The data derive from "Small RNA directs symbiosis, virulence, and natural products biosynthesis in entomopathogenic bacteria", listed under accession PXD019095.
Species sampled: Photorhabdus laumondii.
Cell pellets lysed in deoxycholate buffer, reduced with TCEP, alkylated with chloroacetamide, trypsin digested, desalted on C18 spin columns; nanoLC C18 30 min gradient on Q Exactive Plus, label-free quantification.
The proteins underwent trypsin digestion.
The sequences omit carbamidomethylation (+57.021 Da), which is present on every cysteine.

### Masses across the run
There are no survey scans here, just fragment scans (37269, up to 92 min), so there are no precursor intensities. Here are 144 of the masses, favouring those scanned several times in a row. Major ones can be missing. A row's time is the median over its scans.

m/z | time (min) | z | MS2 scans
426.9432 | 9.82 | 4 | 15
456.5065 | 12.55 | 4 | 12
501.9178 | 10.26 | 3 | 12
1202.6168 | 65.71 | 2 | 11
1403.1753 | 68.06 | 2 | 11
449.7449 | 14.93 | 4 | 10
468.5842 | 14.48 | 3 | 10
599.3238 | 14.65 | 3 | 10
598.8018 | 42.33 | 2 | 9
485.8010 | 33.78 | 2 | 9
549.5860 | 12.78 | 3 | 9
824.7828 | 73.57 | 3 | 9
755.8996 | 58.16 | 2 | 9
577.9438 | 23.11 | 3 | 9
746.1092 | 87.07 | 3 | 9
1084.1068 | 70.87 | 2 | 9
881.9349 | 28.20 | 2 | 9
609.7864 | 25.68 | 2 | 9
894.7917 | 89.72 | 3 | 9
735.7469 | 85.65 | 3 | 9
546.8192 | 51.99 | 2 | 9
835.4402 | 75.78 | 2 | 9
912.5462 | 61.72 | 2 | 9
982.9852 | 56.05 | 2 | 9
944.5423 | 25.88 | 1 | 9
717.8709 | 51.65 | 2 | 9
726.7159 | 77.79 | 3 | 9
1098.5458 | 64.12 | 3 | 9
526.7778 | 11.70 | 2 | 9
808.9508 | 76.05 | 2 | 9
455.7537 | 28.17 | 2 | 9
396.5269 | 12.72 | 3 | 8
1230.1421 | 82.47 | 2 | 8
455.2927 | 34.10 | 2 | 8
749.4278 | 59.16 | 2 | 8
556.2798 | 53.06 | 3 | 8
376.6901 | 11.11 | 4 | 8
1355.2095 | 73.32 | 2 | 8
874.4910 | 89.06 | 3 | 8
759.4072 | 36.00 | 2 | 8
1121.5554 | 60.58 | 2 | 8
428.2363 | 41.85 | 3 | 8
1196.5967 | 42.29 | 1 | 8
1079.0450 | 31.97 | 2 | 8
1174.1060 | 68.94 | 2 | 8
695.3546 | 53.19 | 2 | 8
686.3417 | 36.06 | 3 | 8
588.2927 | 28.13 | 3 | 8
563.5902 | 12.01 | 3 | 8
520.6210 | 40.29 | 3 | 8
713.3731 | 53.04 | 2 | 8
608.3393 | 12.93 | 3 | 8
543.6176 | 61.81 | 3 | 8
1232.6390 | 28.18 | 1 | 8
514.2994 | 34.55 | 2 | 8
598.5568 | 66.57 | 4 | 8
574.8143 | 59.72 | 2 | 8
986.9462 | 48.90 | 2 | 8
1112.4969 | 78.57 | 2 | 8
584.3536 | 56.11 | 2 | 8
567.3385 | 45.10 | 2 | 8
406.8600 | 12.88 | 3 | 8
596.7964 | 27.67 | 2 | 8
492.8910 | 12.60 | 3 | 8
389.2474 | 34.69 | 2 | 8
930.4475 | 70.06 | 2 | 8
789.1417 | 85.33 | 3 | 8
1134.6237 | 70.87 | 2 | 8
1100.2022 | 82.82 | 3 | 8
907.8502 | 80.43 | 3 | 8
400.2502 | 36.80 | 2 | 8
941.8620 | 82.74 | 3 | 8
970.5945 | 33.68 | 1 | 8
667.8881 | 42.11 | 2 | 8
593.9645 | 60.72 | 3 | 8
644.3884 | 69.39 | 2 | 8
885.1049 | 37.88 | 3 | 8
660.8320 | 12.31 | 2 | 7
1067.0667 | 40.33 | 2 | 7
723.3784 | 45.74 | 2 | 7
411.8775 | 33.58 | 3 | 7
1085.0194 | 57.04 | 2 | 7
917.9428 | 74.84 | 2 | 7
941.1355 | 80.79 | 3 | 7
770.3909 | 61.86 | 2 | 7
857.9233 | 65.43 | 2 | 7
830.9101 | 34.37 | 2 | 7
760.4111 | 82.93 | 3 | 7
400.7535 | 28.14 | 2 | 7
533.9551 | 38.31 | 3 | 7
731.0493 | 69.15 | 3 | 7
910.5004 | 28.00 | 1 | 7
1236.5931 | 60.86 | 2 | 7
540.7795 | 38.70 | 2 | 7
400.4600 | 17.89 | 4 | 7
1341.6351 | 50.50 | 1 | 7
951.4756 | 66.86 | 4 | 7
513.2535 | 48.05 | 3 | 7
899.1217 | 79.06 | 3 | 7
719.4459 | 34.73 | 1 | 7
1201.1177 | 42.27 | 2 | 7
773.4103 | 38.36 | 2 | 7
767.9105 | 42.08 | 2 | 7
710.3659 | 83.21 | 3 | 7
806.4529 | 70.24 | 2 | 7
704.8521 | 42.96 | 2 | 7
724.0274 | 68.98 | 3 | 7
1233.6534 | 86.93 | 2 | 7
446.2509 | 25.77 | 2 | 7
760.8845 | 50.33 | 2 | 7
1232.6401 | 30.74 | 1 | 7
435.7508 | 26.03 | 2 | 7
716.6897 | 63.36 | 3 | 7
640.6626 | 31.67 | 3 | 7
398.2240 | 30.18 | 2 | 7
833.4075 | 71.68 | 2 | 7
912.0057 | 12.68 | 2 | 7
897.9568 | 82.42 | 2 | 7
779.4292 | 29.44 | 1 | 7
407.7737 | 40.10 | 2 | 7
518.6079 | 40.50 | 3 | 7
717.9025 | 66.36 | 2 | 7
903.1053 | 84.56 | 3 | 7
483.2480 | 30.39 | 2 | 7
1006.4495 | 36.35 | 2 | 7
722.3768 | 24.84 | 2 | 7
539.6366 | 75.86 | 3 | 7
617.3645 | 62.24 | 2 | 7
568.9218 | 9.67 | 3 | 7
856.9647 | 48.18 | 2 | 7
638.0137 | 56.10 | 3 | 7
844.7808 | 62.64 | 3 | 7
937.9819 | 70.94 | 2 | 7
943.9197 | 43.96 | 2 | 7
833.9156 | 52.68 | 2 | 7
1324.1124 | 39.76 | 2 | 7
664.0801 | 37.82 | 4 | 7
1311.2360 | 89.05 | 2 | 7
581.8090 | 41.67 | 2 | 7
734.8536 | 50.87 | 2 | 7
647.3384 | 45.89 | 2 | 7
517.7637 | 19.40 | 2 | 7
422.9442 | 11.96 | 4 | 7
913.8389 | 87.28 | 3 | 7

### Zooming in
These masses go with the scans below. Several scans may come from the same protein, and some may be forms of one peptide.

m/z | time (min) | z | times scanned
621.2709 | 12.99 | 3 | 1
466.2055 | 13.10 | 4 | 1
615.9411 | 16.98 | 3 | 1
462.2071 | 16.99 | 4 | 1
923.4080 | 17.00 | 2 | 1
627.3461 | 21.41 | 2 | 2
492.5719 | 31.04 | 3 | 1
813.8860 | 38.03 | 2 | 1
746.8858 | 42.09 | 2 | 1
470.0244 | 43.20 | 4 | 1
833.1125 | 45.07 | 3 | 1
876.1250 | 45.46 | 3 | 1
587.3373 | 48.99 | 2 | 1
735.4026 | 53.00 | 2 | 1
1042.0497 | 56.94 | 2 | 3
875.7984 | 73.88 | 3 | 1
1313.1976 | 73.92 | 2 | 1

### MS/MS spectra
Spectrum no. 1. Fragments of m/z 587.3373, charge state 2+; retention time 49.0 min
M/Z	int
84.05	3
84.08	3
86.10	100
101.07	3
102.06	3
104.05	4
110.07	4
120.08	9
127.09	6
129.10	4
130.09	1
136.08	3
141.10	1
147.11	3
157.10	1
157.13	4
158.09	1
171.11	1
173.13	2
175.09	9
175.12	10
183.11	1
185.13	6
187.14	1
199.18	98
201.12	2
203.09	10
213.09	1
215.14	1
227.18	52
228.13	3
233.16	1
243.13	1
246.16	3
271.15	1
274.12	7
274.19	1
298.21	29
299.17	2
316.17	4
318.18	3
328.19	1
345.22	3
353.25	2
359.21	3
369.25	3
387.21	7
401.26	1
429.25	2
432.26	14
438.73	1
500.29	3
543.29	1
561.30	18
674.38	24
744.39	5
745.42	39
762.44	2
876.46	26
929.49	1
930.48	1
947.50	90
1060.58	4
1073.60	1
Suggested sequence: LIAMALESVAR
Match confidence: 99%
Alternative assignments: n/a
Protein: Fatty acid biosynthesis protein FabY (fabY, A0A6L9JHV1)
Identified fragments:
- 86.10: immonium L/I
- 199.18: a2
- 947.50: y9
- 227.18: b2
- 745.42: y7
- 298.21: b3
- 876.46: y8
- 674.38: y6
- 561.30: y5
- 432.26: y4
- 175.12: y1
- 203.09: AM internal
- 175.09: AM-CO internal
- 274.12: AMA internal
- 387.21: IAMA internal
- 185.13: IA internal
- 1060.58: y10
- 316.17: IAM internal
- 104.05: immonium M
- 157.13: IA-CO internal
- 246.16: y2
- 84.05: immonium E-H2O
- 500.29: b5
- 345.22: y3
- 102.06: immonium E
- 429.25: b4
- 930.48: y9-NH3
- 543.29: y5-H2O
- 929.49: y9-H2O
- 438.73: y8++
- 215.14: LE-CO internal
- 401.26: a4
- 158.09: y1-NH3
- 171.11: VA internal
- 243.13: LE internal

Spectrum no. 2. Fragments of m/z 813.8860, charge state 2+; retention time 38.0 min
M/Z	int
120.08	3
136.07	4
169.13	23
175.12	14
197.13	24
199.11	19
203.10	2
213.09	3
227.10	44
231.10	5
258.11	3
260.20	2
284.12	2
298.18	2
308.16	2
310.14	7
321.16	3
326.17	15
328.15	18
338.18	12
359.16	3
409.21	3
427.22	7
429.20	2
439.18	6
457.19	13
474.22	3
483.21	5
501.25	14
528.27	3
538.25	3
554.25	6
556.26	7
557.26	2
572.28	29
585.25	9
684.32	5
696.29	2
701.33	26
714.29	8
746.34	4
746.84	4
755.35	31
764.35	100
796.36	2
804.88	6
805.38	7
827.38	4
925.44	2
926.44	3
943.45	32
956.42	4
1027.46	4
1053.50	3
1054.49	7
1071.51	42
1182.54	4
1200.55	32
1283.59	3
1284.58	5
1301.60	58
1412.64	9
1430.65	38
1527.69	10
Suggested sequence: VPETEQELEAYYR
Match confidence: 99%
Alternative assignments: n/a
Protein: Fatty acid biosynthesis protein FabY (fabY, A0A6L9JHV1)
Identified fragments:
- 764.35: y12++
- 1301.60: y10
- 227.10: PE internal
- 1071.51: y8
- 1430.65: y11
- 943.45: y7
- 1200.55: y9
- 755.35: y12-H2O++
- 572.28: y4
- 701.33: y5
- 197.13: b2
- 169.13: a2
- 199.11: PE-CO internal
- 328.15: PET internal
- 326.17: b3
- 501.25: y3
- 175.12: y1
- 457.19: PETE internal
- 338.18: y2
- 1527.69: y12
- 585.25: PETEQ internal
- 1412.64: y11-H2O
- 714.29: PETEQE internal
- 805.38: prec-NH3++
- 1054.49: y8-NH3
- 556.26: b5
- 427.22: b4
- 310.14: PET-H2O internal
- 804.88: prec-H2O++
- 684.32: b6
- 1284.58: y10-NH3
- 231.10: ET internal
- 1182.54: y9-H2O
- 136.07: immonium Y
- 213.09: ET-H2O internal
- 538.25: b5-H2O
- 926.44: b8
- 409.21: b4-H2O
- 1283.59: y10-H2O
- 258.11: EQ internal
- 528.27: a5
- 359.16: TEQ internal
- 1053.50: y8-H2O
- 321.16: y2-NH3
- 298.18: a3
- 308.16: b3-H2O
- 925.44: y7-H2O
- 203.10: ET-CO internal
- 557.26: b5 isotope

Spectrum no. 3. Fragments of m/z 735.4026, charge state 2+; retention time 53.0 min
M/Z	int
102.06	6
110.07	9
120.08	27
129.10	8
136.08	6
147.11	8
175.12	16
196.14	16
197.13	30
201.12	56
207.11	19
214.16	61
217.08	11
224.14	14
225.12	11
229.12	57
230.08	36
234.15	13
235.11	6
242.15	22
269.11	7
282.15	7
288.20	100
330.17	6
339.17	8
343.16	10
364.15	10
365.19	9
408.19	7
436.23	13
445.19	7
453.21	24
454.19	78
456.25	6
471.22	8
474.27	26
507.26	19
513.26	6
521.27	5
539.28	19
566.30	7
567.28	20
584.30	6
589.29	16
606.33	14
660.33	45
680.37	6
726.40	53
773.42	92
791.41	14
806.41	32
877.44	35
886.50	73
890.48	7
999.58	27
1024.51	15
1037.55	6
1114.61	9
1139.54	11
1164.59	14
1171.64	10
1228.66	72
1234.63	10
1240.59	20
Suggested sequence: QLGGDIILADADIR
Match confidence: 99%
Alternative assignments: n/a
Protein: Fatty acid biosynthesis protein FabY (fabY, A0A6L9JHV1)
Identified fragments:
- 288.20: y2
- 773.42: y7
- 454.19: b5-NH3
- 886.50: y8
- 1228.66: y12
- 214.16: a2
- 726.40: prec-H2O++
- 660.33: y6
- 230.08: GGD internal
- 999.58: y9
- 474.27: y4
- 453.21: b5-H2O
- 242.15: b2
- 567.28: b6-NH3
- 589.29: y5
- 175.12: y1
- 1164.59: b12-H2O
- 224.14: b2-H2O
- 225.12: b2-NH3
- 343.16: LGGD internal
- 1171.64: y11
- 1114.61: y10
- 471.22: b5
- 339.17: b4-NH3
- 566.30: b6-H2O
- 282.15: b3-NH3
- 584.30: b6
- 680.37: b7-NH3
Another precursor seems to contribute: VETDFAAEVAAMSK/2 at m/z 734.85, with y1 147.11, b2 229.12, y2 234.15, b3 330.17, y3 365.19, y4 436.23, b4 445.19, y5 507.26, y6 606.33, y8 806.41, y9 877.44, y10 1024.51, y11 1139.54, y12 1240.59

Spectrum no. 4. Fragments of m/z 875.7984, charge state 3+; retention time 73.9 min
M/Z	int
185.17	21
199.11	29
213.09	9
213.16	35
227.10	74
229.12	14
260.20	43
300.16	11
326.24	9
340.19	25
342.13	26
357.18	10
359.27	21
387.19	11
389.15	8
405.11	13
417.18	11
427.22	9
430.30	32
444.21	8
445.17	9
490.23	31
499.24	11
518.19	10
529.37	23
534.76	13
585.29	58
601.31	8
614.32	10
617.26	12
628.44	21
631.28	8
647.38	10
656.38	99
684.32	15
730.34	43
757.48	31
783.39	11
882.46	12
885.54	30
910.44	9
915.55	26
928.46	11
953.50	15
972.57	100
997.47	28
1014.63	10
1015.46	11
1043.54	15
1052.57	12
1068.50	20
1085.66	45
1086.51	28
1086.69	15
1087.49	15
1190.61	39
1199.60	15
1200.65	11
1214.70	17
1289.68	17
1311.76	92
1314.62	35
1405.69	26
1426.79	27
Suggested sequence: VLLCDEPTSALDPELSQEVVAVLK
Match confidence: 99%
Alternative assignments: n/a
Protein: Cell division ATP-binding protein FtsE (GPY51_10265, A0A6L9JJ17)
Identified fragments:
- 972.57: y9
- 656.38: y12++
- 1311.76: y12
- 227.10: EP internal
- 585.29: PTSALD internal
- 1085.66: y10
- 260.20: y2
- 730.34: b6
- 1314.62: b12
- 213.16: b2
- 430.30: y4
- 757.48: y7
- 885.54: y8
- 199.11: PT internal
- 1086.51: b10
- 997.47: b9-H2O
- 1426.79: y13
- 342.13: DEP internal
- 340.19: PEL internal
- 529.37: y5
- 628.44: y6
- 359.27: y3
- 185.17: a2
- 1068.50: b10-H2O
- 1214.70: y11
- 684.32: PELSQE internal
- 1199.60: b11
- 229.12: LD internal
- 405.11: CDE internal
- 928.46: b8
- 300.16: ALD internal
- 387.19: SALD internal
- 518.19: LCDE internal
- 647.38: y12-H2O++
- 357.18: QEV internal
- 213.09: DP internal
- 326.24: b3
- 910.44: b8-H2O
- 427.22: PELS internal
- 601.31: b5
- 444.21: SQEV internal
- 389.15: LCD internal

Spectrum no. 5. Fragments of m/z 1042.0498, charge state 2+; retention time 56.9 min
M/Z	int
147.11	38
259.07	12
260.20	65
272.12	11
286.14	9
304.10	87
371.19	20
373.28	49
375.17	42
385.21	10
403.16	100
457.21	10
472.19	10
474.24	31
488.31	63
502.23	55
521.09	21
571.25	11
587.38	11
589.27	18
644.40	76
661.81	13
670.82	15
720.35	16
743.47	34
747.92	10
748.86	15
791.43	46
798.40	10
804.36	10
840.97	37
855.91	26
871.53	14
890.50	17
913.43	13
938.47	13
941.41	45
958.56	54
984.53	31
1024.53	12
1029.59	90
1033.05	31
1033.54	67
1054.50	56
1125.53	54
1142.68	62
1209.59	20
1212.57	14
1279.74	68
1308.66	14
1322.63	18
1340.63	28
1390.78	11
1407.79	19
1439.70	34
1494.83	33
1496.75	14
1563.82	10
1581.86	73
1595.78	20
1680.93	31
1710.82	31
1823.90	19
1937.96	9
Suggested sequence: unidentified

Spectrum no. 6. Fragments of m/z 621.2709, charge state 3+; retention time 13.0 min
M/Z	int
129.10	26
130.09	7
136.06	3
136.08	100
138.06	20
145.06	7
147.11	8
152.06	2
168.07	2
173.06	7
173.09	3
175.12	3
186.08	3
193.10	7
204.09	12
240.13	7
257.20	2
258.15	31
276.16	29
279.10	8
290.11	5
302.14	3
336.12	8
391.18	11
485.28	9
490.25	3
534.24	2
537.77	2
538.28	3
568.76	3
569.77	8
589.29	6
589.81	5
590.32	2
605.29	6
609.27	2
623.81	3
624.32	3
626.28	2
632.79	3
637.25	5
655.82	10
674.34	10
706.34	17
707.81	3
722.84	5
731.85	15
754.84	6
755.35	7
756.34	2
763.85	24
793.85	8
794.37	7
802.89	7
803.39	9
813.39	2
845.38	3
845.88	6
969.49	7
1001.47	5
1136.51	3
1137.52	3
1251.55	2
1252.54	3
Suggested sequence: DGYDTTAHHQM(ox)VVDEK
Match confidence: 99%
Alternative assignments: n/a
Protein: Fatty acid biosynthesis protein FabY (fabY, A0A6L9JHV1)
Identified fragments:
- 136.08: immonium Y
- 258.15: y2-H2O
- 276.16: y2
- 129.10: y1-H2O
- 763.85: y13++
- 706.34: y12++
- 731.85: y13-CH4SO++
- 391.18: y3
- 655.82: y11++
- 674.34: y12-CH4SO++
- 793.85: b14++
- 336.12: b3
- 569.77: y9++
- 147.11: y1
- 279.10: YD internal
- 145.06: a2
- 130.09: y1-NH3
- 173.06: b2
- 755.35: y13-NH3++
- 605.29: y10++
- 754.84: y13-H2O++
- 637.25: b11++
- 1001.47: y8
- 173.09: TA internal
- 490.25: y4
- 623.81: y11-CH4SO++
- 538.28: y9-CH4SO++ isotope
- 845.38: y14++
- 624.32: y11-CH4SO++ isotope
- 813.39: y14-CH4SO++
- 537.77: y9-CH4SO++

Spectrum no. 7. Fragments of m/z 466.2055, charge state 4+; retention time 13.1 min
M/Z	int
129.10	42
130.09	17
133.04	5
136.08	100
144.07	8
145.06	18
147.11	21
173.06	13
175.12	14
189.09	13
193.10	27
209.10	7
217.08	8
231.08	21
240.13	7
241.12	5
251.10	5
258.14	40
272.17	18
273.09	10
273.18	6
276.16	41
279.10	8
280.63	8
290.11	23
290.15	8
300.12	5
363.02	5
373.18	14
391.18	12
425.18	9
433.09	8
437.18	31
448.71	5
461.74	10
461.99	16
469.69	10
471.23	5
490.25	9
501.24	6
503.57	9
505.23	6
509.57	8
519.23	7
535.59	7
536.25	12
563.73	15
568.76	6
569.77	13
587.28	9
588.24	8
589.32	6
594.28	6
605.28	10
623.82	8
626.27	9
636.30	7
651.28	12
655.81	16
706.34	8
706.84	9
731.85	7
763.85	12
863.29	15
Same neutral mass as scan 6, in a different charge state and at about the same time. The peaks in common include that scan's y2, y3, y4, y9++, y10++, y11++, y12++ and y13++.
Suggested sequence: DGYDTTAHHQM(ox)VVDEK
Match confidence: 99%
Alternative assignments: n/a
Protein: Fatty acid biosynthesis protein FabY (fabY, A0A6L9JHV1)
Identified fragments:
- 136.08: immonium Y
- 129.10: y1-H2O
- 276.16: y2
- 258.14: y2-H2O
- 147.11: y1
- 145.06: a2
- 130.09: y1-NH3
- 655.81: y11++
- 563.73: b10++
- 189.09: DT-CO internal
- 173.06: b2
- 569.77: y9++
- 391.18: y3
- 763.85: y13++
- 605.28: y10++
- 490.25: y4
- 706.84: y12++ isotope
- 623.82: y11-CH4SO++
- 217.08: DT internal
- 279.10: YD internal
- 509.57: y13+++
- 706.34: y12++
- 731.85: y13-CH4SO++
- 209.10: AH internal
- 501.24: y8++
- 589.32: y5
- 251.10: YD-CO internal
- 471.23: y12+++
Another precursor seems to contribute: GTHEYCDVM(ox)DR/3 at m/z 466.85, with y1 175.12, y2 290.15, b4 425.18, y3 437.18, y4 536.25, b5 588.24, y5 651.28, b7 863.29

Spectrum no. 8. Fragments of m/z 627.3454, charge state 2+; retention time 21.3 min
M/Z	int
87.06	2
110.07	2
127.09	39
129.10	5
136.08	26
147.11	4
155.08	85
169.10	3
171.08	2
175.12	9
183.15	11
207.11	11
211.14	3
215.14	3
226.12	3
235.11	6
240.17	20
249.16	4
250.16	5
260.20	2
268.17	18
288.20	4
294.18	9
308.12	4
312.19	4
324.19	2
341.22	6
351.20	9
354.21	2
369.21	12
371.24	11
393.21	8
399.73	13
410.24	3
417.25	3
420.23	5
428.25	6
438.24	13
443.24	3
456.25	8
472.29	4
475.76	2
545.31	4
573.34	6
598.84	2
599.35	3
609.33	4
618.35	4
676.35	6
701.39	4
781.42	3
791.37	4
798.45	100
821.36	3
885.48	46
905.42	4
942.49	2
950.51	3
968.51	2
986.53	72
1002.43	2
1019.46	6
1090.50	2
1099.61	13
Suggested sequence: GPITSPQTTPVR
Match confidence: 99%
Alternative assignments: n/a
Protein: Fatty acid biosynthesis protein FabY (fabY, A0A6L9JHV1)
Identified fragments:
- 798.45: y7
- 155.08: b2
- 986.53: y9
- 885.48: y8
- 127.09: a2
- 240.17: a3
- 268.17: b3
- 1099.61: y10
- 438.24: b5-H2O
- 399.73: y7++
- 369.21: b4
- 371.24: y3
- 183.15: PI-CO internal
- 175.12: y1
- 351.20: y6++
- 294.18: PIT-H2O internal
- 456.25: b5
- 573.34: y5
- 341.22: a4
- 428.25: a5
- 250.16: b3-H2O
- 701.39: y6
- 618.35: prec-H2O++
- 472.29: y4
- 312.19: PIT internal
- 211.14: PI internal
- 443.24: y8++
- 215.14: IT internal
- 599.35: y11++ isotope
- 226.12: PQ internal
- 781.42: y7-NH3
- 354.21: y3-NH3
- 598.84: y11++
- 968.51: y9-H2O
Another precursor seems to contribute: YANNDMQELR/2 at m/z 627.28, with b2 235.11, y2 288.20, y3 417.25, y4 545.31, y5 676.35, y6 791.37, y7 905.42, y8 1019.46, y9 1090.50

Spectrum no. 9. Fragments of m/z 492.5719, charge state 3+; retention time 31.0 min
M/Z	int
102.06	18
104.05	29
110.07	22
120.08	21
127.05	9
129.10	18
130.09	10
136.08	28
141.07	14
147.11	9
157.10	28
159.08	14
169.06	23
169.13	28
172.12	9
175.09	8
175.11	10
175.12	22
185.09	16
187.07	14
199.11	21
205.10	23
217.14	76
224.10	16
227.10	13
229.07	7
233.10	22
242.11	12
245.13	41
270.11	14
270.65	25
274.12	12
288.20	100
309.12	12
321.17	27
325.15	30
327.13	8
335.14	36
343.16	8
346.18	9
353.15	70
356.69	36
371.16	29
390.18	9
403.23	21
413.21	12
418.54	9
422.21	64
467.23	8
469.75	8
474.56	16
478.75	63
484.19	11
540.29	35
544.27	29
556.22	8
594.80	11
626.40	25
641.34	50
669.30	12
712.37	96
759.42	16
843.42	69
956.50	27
Suggested sequence: EGTTMLMATHDLR
Match confidence: 99%
Alternative assignments: n/a
Protein: Cell division ATP-binding protein FtsE (GPY51_10265, A0A6L9JJ17)
Identified fragments:
- 288.20: y2
- 712.37: y6
- 217.14: ML-CO internal
- 843.42: y7
- 422.21: y7++
- 478.75: y8++
- 641.34: y5
- 245.13: ML internal
- 356.69: y6++
- 540.29: y4
- 371.16: b4-H2O
- 544.27: y9++
- 104.05: immonium M
- 321.17: y5++
- 956.50: y8
- 270.65: y4++
- 205.10: TM-CO internal
- 169.06: b2-H2O
- 233.10: TM internal
- 110.07: immonium H
- 175.12: y1
- 403.23: y3
- 102.06: a1
- 159.08: a2
- 187.07: b2
- 270.11: b3-H2O
- 413.21: y7-H2O++
- 594.80: y10++
- 346.18: TML internal
- 467.23: THDL internal
- 469.75: y8-H2O++

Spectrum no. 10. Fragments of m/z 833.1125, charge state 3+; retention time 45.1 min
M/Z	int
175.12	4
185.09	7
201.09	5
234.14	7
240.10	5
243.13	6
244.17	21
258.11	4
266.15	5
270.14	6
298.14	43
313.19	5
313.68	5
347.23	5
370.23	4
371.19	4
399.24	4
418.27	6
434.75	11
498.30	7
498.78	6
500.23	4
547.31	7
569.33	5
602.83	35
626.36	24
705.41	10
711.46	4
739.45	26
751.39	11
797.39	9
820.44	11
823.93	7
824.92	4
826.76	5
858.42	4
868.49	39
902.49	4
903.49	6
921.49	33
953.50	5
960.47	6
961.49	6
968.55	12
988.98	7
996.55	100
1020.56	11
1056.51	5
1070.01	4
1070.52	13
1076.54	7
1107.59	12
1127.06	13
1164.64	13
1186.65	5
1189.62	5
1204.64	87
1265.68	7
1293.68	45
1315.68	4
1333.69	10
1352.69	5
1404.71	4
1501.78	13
Suggested sequence: RLEVQLEQPAEPSVTDSSLALSK
Match confidence: 99%
Alternative assignments: n/a
Protein: Lipopolysaccharide assembly protein A (lapA, A0A6L9JPP3)
Identified fragments:
- 996.55: b8
- 1204.64: y12
- 1293.68: b11
- 298.14: PAE internal
- 868.49: b7
- 602.83: y12++
- 921.49: y9
- 739.45: b6
- 626.36: b5
- 1501.78: y15
- 1164.64: b10
- 968.55: a8
- 1107.59: y11
- 820.44: y8
- 751.39: y15++
- 1020.56: y10
- 434.75: b7++
- 1333.69: y13
- 705.41: y7
- 547.31: b9++
- 1265.68: a11
- 498.30: b4
- 234.14: y2
- 185.09: PS internal
- 243.13: LE internal
- 498.78: b8++
- 418.27: y4
- 347.23: y3
- 201.09: AE internal
- 240.10: EQ-H2O internal
- 313.68: b5++
- 258.11: EQ internal
- 1404.71: y14
- 371.19: QLE internal
- 1315.68: y13-H2O
- 370.23: b6++
- 399.24: b3
- 500.23: PSVTD internal
- 711.46: a6

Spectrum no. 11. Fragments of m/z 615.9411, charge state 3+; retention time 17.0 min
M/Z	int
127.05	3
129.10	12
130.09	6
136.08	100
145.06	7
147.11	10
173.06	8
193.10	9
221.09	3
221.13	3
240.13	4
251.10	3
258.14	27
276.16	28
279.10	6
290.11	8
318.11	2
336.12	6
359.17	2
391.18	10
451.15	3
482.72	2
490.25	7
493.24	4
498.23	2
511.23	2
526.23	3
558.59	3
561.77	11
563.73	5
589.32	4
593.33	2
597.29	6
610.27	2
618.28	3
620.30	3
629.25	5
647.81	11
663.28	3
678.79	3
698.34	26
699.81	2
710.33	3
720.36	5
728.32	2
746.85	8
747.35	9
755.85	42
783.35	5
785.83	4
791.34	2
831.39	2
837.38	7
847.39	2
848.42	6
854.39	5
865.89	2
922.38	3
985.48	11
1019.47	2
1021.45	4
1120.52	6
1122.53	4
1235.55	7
Compared with scan 6, this peptide measures about 15.99 Da lighter. Recurring here: that scan's b2, b3, y1, y2, y3 and y4. Moved by the same mass, divided by the ion's charge: that scan's b11++ to 629.25, b14++ to 785.83, y8 to 985.48, y9++ to 561.77, y10++ to 597.29.
Suggested sequence: DGYDTTAHHQMVVDEK
Match confidence: 99%
Alternative assignments: n/a
Protein: Fatty acid biosynthesis protein FabY (fabY, A0A6L9JHV1)
Identified fragments:
- 136.08: immonium Y
- 755.85: y13++
- 276.16: y2
- 258.14: y2-H2O
- 698.34: y12++
- 129.10: y1-H2O
- 561.77: y9++
- 985.48: y8
- 647.81: y11++
- 391.18: y3
- 147.11: y1
- 193.10: GY-CO internal
- 747.35: y13-NH3++
- 746.85: y13-H2O++
- 173.06: b2
- 145.06: a2
- 837.38: y14++
- 490.25: y4
- 130.09: y1-NH3
- 279.10: YD internal
- 336.12: b3
- 848.42: y7
- 597.29: y10++
- 563.73: b10++
- 720.36: y6
- 629.25: b11++
- 493.24: y8++
- 589.32: y5
- 785.83: b14++
- 1122.53: y9
- 451.15: b4
- 678.79: b12++
- 558.59: y14+++
- 221.09: GY internal
- 251.10: YD-CO internal
- 728.32: b13++
- 865.89: y15++
- 610.27: prec-NH3+++
- 318.11: b3-H2O
- 359.17: QMV internal
- 831.39: y7-NH3

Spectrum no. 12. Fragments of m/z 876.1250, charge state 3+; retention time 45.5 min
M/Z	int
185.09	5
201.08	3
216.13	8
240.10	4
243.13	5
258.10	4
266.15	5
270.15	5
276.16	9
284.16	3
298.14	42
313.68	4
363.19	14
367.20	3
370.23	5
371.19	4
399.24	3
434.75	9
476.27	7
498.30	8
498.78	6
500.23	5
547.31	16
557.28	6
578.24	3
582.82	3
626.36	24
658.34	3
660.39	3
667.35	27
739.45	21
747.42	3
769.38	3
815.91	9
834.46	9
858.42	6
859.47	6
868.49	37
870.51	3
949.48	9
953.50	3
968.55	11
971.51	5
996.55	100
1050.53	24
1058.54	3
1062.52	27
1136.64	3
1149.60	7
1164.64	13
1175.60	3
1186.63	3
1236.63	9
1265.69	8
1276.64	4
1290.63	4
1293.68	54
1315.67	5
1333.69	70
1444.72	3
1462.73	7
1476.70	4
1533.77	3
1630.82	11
Relative to scan 10, the neutral mass is about 129.04 Da heavier. The peaks in common include scan 10's b6, b6++, b7, b7++, b8, b8++, b10 and b11. Moved by the same mass: that scan's y2 to 363.19 (y3 here), y3 to 476.27 (y4 here), y4 to 547.31 (y5 here), y7 to 834.46 (y8 here), y8 to 949.48 (y9 here).
Suggested sequence: RLEVQLEQPAEPSVTDSSLALSKE
Match confidence: 99%
Alternative assignments: n/a
Protein: Lipopolysaccharide assembly protein A (lapA, A0A6L9JPP3)
Identified fragments:
- 996.55: b8
- 1333.69: y13
- 1293.68: b11
- 298.14: PAE internal
- 868.49: b7
- 667.35: y13++
- 1050.53: y10
- 626.36: b5
- 739.45: b6
- 547.31: y5
- 363.19: y3
- 1164.64: b10
- 1630.82: y16
- 968.55: a8
- 434.75: b7++
- 815.91: y16++
- 949.48: y9
- 1236.63: y12
- 834.46: y8
- 276.16: y2
- 216.13: SK internal
- 1265.69: a11
- 498.30: b4
- 1149.60: y11
- 476.27: y4
- 1462.73: y14
- 498.78: b8++
- 266.15: PSV-H2O internal
- 243.13: LE internal
- 500.23: PSVTD internal
- 370.23: b6++
- 185.09: PS internal
- 1315.67: y13-H2O
- 371.19: QLE internal
- 258.10: EQ internal
- 240.10: EQ-H2O internal
- 313.68: b5++
- 399.24: b3
- 747.42: y7
- 201.08: AE internal
- 1444.72: y14-H2O
- 1136.64: a10
- 284.16: PSV internal
- 658.34: y13-H2O++
- 660.39: y6
- 582.82: b10++
- 1533.77: y15
Another precursor seems to contribute: LYDADLPEYNVAVDR/2 at m/z 876.93, with b5 578.24, y9 1062.52, y10 1175.60, y11 1290.63, y13 1476.70

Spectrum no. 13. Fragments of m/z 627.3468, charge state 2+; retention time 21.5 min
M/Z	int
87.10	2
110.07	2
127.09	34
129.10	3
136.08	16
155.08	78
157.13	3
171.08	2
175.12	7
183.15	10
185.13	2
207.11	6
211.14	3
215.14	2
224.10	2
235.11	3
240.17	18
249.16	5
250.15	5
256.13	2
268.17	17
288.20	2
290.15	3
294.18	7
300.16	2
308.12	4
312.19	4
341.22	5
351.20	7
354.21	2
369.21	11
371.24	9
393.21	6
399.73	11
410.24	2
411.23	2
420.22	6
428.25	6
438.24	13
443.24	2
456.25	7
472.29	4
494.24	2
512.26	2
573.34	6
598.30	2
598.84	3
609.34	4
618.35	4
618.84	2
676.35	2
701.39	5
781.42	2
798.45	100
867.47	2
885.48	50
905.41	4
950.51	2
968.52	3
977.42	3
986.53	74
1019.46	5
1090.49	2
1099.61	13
The same precursor as scan 8 and at about the same time. Recurring here: scan 8's y6++, y7, y7++, y8, y8++, y9, y10 and y11++.
Suggested sequence: GPITSPQTTPVR
Match confidence: 99%
Alternative assignments: n/a
Protein: Fatty acid biosynthesis protein FabY (fabY, A0A6L9JHV1)
Identified fragments:
- 798.45: y7
- 155.08: b2
- 986.53: y9
- 885.48: y8
- 127.09: a2
- 240.17: a3
- 268.17: b3
- 1099.61: y10
- 438.24: b5-H2O
- 399.73: y7++
- 369.21: b4
- 183.15: PI-CO internal
- 371.24: y3
- 175.12: y1
- 351.20: y6++
- 456.25: b5
- 294.18: PIT-H2O internal
- 573.34: y5
- 428.25: a5
- 341.22: a4
- 250.15: b3-H2O
- 701.39: y6
- 618.35: prec-H2O++
- 472.29: y4
- 312.19: PIT internal
- 598.84: y11++
- 211.14: PI internal
- 968.52: y9-H2O
- 215.14: IT internal
- 443.24: y8++
- 300.16: TTP internal
- 618.84: prec-NH3++
- 781.42: y7-NH3
- 354.21: y3-NH3
- 867.47: y8-H2O
Another precursor seems to contribute: YANNDMQELR/2 at m/z 627.28, with b2 235.11, y2 288.20, y5 676.35, y7 905.41, y8 1019.46, y9 1090.49

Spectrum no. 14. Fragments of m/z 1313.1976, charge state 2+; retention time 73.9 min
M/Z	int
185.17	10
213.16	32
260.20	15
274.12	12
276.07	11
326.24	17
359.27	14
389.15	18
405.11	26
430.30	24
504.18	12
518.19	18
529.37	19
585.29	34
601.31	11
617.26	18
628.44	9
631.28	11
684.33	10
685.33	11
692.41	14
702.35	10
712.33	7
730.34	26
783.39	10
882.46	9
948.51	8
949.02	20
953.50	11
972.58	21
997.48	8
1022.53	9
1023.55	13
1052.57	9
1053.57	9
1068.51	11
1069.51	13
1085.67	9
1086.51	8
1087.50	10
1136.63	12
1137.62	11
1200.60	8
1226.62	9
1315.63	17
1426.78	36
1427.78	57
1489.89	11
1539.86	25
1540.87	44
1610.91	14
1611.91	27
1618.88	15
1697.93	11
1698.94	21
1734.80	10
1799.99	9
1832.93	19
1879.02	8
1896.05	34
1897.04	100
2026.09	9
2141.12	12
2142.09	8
Same neutral mass as scan 4, in a different charge state and at about the same time. Recurring here: that scan's y2, y3, y4, y5, y6, y9, y10 and y13.
Suggested sequence: VLLCDEPTSALDPELSQEVVAVLK
Match confidence: 90%
Alternative assignments: n/a
Protein: Cell division ATP-binding protein FtsE (GPY51_10265, A0A6L9JJ17)
Identified fragments:
- 1427.78: y13 isotope
- 1540.87: y14 isotope
- 1426.78: y13
- 1896.05: y18
- 585.29: PTSALD internal
- 213.16: b2
- 405.11: CDE internal
- 730.34: b6
- 1539.86: y14
- 430.30: y4
- 1698.94: y16 isotope
- 972.58: y9
- 529.37: y5
- 389.15: LCD internal
- 518.19: LCDE internal
- 326.24: b3
- 260.20: y2
- 1610.91: y15
- 359.27: y3
- 1069.51: b10-H2O isotope
- 1697.93: y16
- 1068.51: b10-H2O
- 601.31: b5
- 684.33: PELSQE internal
- 702.35: a6
- 185.17: a2
- 1087.50: b10 isotope
- 1085.67: y10
- 628.44: y6
- 997.48: b9-H2O
- 948.51: y18++
- 1086.51: b10
- 1879.02: y18-NH3
- 712.33: b6-H2O

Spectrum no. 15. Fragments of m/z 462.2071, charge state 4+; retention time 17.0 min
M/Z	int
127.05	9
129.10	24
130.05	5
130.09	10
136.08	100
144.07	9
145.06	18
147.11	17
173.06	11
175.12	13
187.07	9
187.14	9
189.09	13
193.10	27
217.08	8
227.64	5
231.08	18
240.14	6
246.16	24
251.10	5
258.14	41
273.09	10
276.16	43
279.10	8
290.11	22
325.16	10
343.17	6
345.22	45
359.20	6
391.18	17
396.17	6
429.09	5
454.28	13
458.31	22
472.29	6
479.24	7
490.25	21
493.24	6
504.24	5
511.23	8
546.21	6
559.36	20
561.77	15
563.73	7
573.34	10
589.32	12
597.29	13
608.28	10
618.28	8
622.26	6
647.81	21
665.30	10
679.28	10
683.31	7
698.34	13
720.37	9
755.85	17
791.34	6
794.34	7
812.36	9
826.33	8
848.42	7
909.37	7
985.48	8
The same neutral mass as scan 11, at another charge and at about the same time. Shared peaks include that scan's y7, y8, y8++, y9++, y10++, y11++, y12++ and y13++.
Suggested sequence: DGYDTTAHHQMVVDEK
Match confidence: 99%
Alternative assignments: n/a
Protein: Fatty acid biosynthesis protein FabY (fabY, A0A6L9JHV1)
Identified fragments:
- 136.08: immonium Y
- 276.16: y2
- 258.14: y2-H2O
- 129.10: y1-H2O
- 647.81: y11++
- 490.25: y4
- 145.06: a2
- 755.85: y13++
- 147.11: y1
- 391.18: y3
- 561.77: y9++
- 597.29: y10++
- 698.34: y12++
- 189.09: DT-CO internal
- 589.32: y5
- 173.06: b2
- 130.09: y1-NH3
- 720.37: y6
- 985.48: y8
- 217.08: DT internal
- 279.10: YD internal
- 563.73: b10++
- 848.42: y7
- 493.24: y8++
- 251.10: YD-CO internal
- 504.24: y13+++

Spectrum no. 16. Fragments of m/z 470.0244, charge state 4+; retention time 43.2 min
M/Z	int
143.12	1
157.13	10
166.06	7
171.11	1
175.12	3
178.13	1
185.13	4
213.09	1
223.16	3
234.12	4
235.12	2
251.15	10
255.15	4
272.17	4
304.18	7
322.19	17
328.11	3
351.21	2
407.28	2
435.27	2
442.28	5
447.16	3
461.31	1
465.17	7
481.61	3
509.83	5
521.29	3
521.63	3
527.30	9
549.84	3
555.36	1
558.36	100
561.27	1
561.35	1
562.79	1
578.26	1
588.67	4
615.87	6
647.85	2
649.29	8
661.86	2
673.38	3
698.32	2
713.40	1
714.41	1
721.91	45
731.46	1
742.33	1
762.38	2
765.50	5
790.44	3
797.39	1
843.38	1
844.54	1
Suggested sequence: LAIHPDDPPRPILGLPR
Match confidence: 99%
Alternative assignments: n/a
Protein: Mannonate dehydratase (uxuA, Q7N9Y1)
Identified fragments:
- 558.36: y10++
- 721.91: y13++
- 322.19: AIH internal
- 251.15: IH internal
- 157.13: a2
- 527.30: y14+++
- 465.17: HPDD internal
- 615.87: y11++
- 442.28: y4
- 765.50: y7
- 509.83: y9++
- 588.67: y16+++
- 272.17: y2
- 255.15: y2-NH3
- 185.13: b2
- 673.38: y12++
- 223.16: IH-CO internal
- 549.84: y10-NH3++
- 790.44: y14++
- 328.11: PDD internal
- 481.61: y13+++
- 175.12: y1
- 762.38: b7
- 435.27: b4
- 235.12: HP internal
- 351.21: PPR internal
- 407.28: a4
- 661.86: b12++
- 555.36: y5
- 143.12: LG-CO internal
- 461.31: y8++
- 171.11: LG internal
- 213.09: PD internal
- 561.35: PPRPI internal
- 713.40: y13-NH3++

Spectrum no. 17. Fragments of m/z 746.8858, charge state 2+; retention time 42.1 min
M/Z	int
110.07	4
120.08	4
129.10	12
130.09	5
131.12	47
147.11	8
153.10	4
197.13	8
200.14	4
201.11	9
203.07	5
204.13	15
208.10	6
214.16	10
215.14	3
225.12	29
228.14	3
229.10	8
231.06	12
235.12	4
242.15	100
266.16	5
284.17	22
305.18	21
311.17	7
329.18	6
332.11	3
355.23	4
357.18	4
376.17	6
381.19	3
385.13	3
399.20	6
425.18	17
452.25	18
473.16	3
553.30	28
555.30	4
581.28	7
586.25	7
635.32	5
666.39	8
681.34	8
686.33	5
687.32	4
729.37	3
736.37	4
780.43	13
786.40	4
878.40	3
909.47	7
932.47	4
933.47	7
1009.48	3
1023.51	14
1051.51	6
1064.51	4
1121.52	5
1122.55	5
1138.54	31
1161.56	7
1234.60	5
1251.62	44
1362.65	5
Suggested sequence: LQIDNENITFTGK
Match confidence: 99%
Alternative assignments: n/a
Protein: Cell division ATP-binding protein FtsE (GPY51_10265, A0A6L9JJ17)
Identified fragments:
- 242.15: b2
- 1251.62: y11
- 1138.54: y10
- 225.12: b2-NH3
- 553.30: y5
- 305.18: y3
- 452.25: y4
- 204.13: y2
- 1023.51: y9
- 780.43: y7
- 129.10: y1-H2O
- 214.16: a2
- 681.34: y12-H2O++
- 147.11: y1
- 197.13: IT-H2O internal
- 666.39: y6
- 909.47: y8
- 311.17: NIT-H2O internal
- 329.18: NIT internal
- 1234.60: y11-NH3
- 1362.65: y12-NH3
- 130.09: y1-NH3
- 1121.52: y10-NH3
- 357.18: QID internal
- 355.23: b3
- 200.14: NI-CO internal
- 120.08: immonium F
- 215.14: IT internal
- 473.16: DNEN internal
- 228.14: NI internal

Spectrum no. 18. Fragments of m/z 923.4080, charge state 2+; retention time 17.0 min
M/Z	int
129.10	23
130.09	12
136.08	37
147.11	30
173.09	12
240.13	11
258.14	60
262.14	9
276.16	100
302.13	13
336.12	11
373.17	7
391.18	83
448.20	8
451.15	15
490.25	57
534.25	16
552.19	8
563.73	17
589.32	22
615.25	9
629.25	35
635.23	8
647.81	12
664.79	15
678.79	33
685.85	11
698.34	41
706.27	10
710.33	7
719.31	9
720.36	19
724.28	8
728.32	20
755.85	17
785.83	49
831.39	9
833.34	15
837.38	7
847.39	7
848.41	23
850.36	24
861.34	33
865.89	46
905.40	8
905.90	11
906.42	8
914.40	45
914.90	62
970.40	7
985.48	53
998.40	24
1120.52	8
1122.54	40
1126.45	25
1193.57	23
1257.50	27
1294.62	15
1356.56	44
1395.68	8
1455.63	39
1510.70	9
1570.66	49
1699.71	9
The same neutral mass as scan 11, at another charge and at about the same time. Recurring here: scan 11's y7, y8, y9, y11++, y12++, y13++, y14++ and y15++.
Suggested sequence: DGYDTTAHHQMVVDEK
Match confidence: 99%
Alternative assignments: n/a
Protein: Fatty acid biosynthesis protein FabY (fabY, A0A6L9JHV1)
Identified fragments:
- 276.16: y2
- 391.18: y3
- 914.90: prec-NH3++
- 258.14: y2-H2O
- 490.25: y4
- 985.48: y8
- 785.83: b14++
- 1570.66: b14
- 865.89: y15++
- 914.40: prec-H2O++
- 1356.56: b12
- 698.34: y12++
- 1122.54: y9
- 1455.63: b13
- 136.08: immonium Y
- 629.25: b11++
- 678.79: b12++
- 861.34: b8
- 147.11: y1
- 1257.50: b11
- 1126.45: b10
- 998.40: b9
- 850.36: b15++
- 848.41: y7
- 1193.57: y10
- 129.10: y1-H2O
- 589.32: y5
- 728.32: b13++
- 720.36: y6
- 563.73: b10++
- 755.85: y13++
- 451.15: b4
- 1294.62: y11
- 833.34: a8
- 173.09: TA internal
- 130.09: y1-NH3
- 647.81: y11++
- 336.12: b3
- 706.27: b7-H2O
- 1510.70: y13
- 1699.71: b15
- 831.39: y7-NH3
- 719.31: b13-H2O++
- 635.23: b6-H2O
- 724.28: b7
- 1395.68: y12
- 552.19: b5
- 373.17: y3-H2O
- 837.38: y14++
- 970.40: a9

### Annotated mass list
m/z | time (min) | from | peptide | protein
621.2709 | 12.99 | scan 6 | DGYDTTAHHQM(ox)VVDEK | fabY
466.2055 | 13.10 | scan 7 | DGYDTTAHHQM(ox)VVDEK | fabY
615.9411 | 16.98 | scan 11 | DGYDTTAHHQMVVDEK | fabY
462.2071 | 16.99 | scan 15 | DGYDTTAHHQMVVDEK | fabY
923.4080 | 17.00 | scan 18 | DGYDTTAHHQMVVDEK | fabY
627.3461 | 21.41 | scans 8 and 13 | GPITSPQTTPVR | fabY
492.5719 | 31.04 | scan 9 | EGTTMLMATHDLR | Cell division ATP-binding protein FtsE (A0A6L9JJ17)
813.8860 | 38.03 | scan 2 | VPETEQELEAYYR | fabY
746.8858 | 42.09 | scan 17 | LQIDNENITFTGK | Cell division ATP-binding protein FtsE (A0A6L9JJ17)
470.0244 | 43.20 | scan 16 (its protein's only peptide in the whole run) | LAIHPDDPPRPILGLPR | uxuA (rests on one peptide)
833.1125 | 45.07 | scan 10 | RLEVQLEQPAEPSVTDSSLALSK | lapA
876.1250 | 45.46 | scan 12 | RLEVQLEQPAEPSVTDSSLALSKE | lapA
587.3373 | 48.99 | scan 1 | LIAMALESVAR | fabY
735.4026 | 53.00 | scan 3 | QLGGDIILADADIR | fabY
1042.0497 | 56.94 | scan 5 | unassigned | -
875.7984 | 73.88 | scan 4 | VLLCDEPTSALDPELSQEVVAVLK | Cell division ATP-binding protein FtsE (A0A6L9JJ17)
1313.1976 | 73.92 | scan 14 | VLLCDEPTSALDPELSQEVVAVLK | Cell division ATP-binding protein FtsE (A0A6L9JJ17)

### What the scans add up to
- Scans 1, 2, 3, 6, 7, 8, 11, 13, 15 and 18: 5 peptides of Fatty acid biosynthesis protein FabY (fabY, A0A6L9JHV1). These scans cover residues 6-18, 37-52, 88-98, 126-137 and 228-241 of its 305 residues.
- Scans 4, 9, 14 and 17: 3 peptides of Cell division ATP-binding protein FtsE (GPY51_10265, A0A6L9JJ17). These scans cover residues 58-70, 163-186 and 191-203 of its 254 residues.
- Scans 10 and 12: 2 peptides of Lipopolysaccharide assembly protein A (lapA, A0A6L9JPP3). These scans cover residues 80-103 of its 103 residues.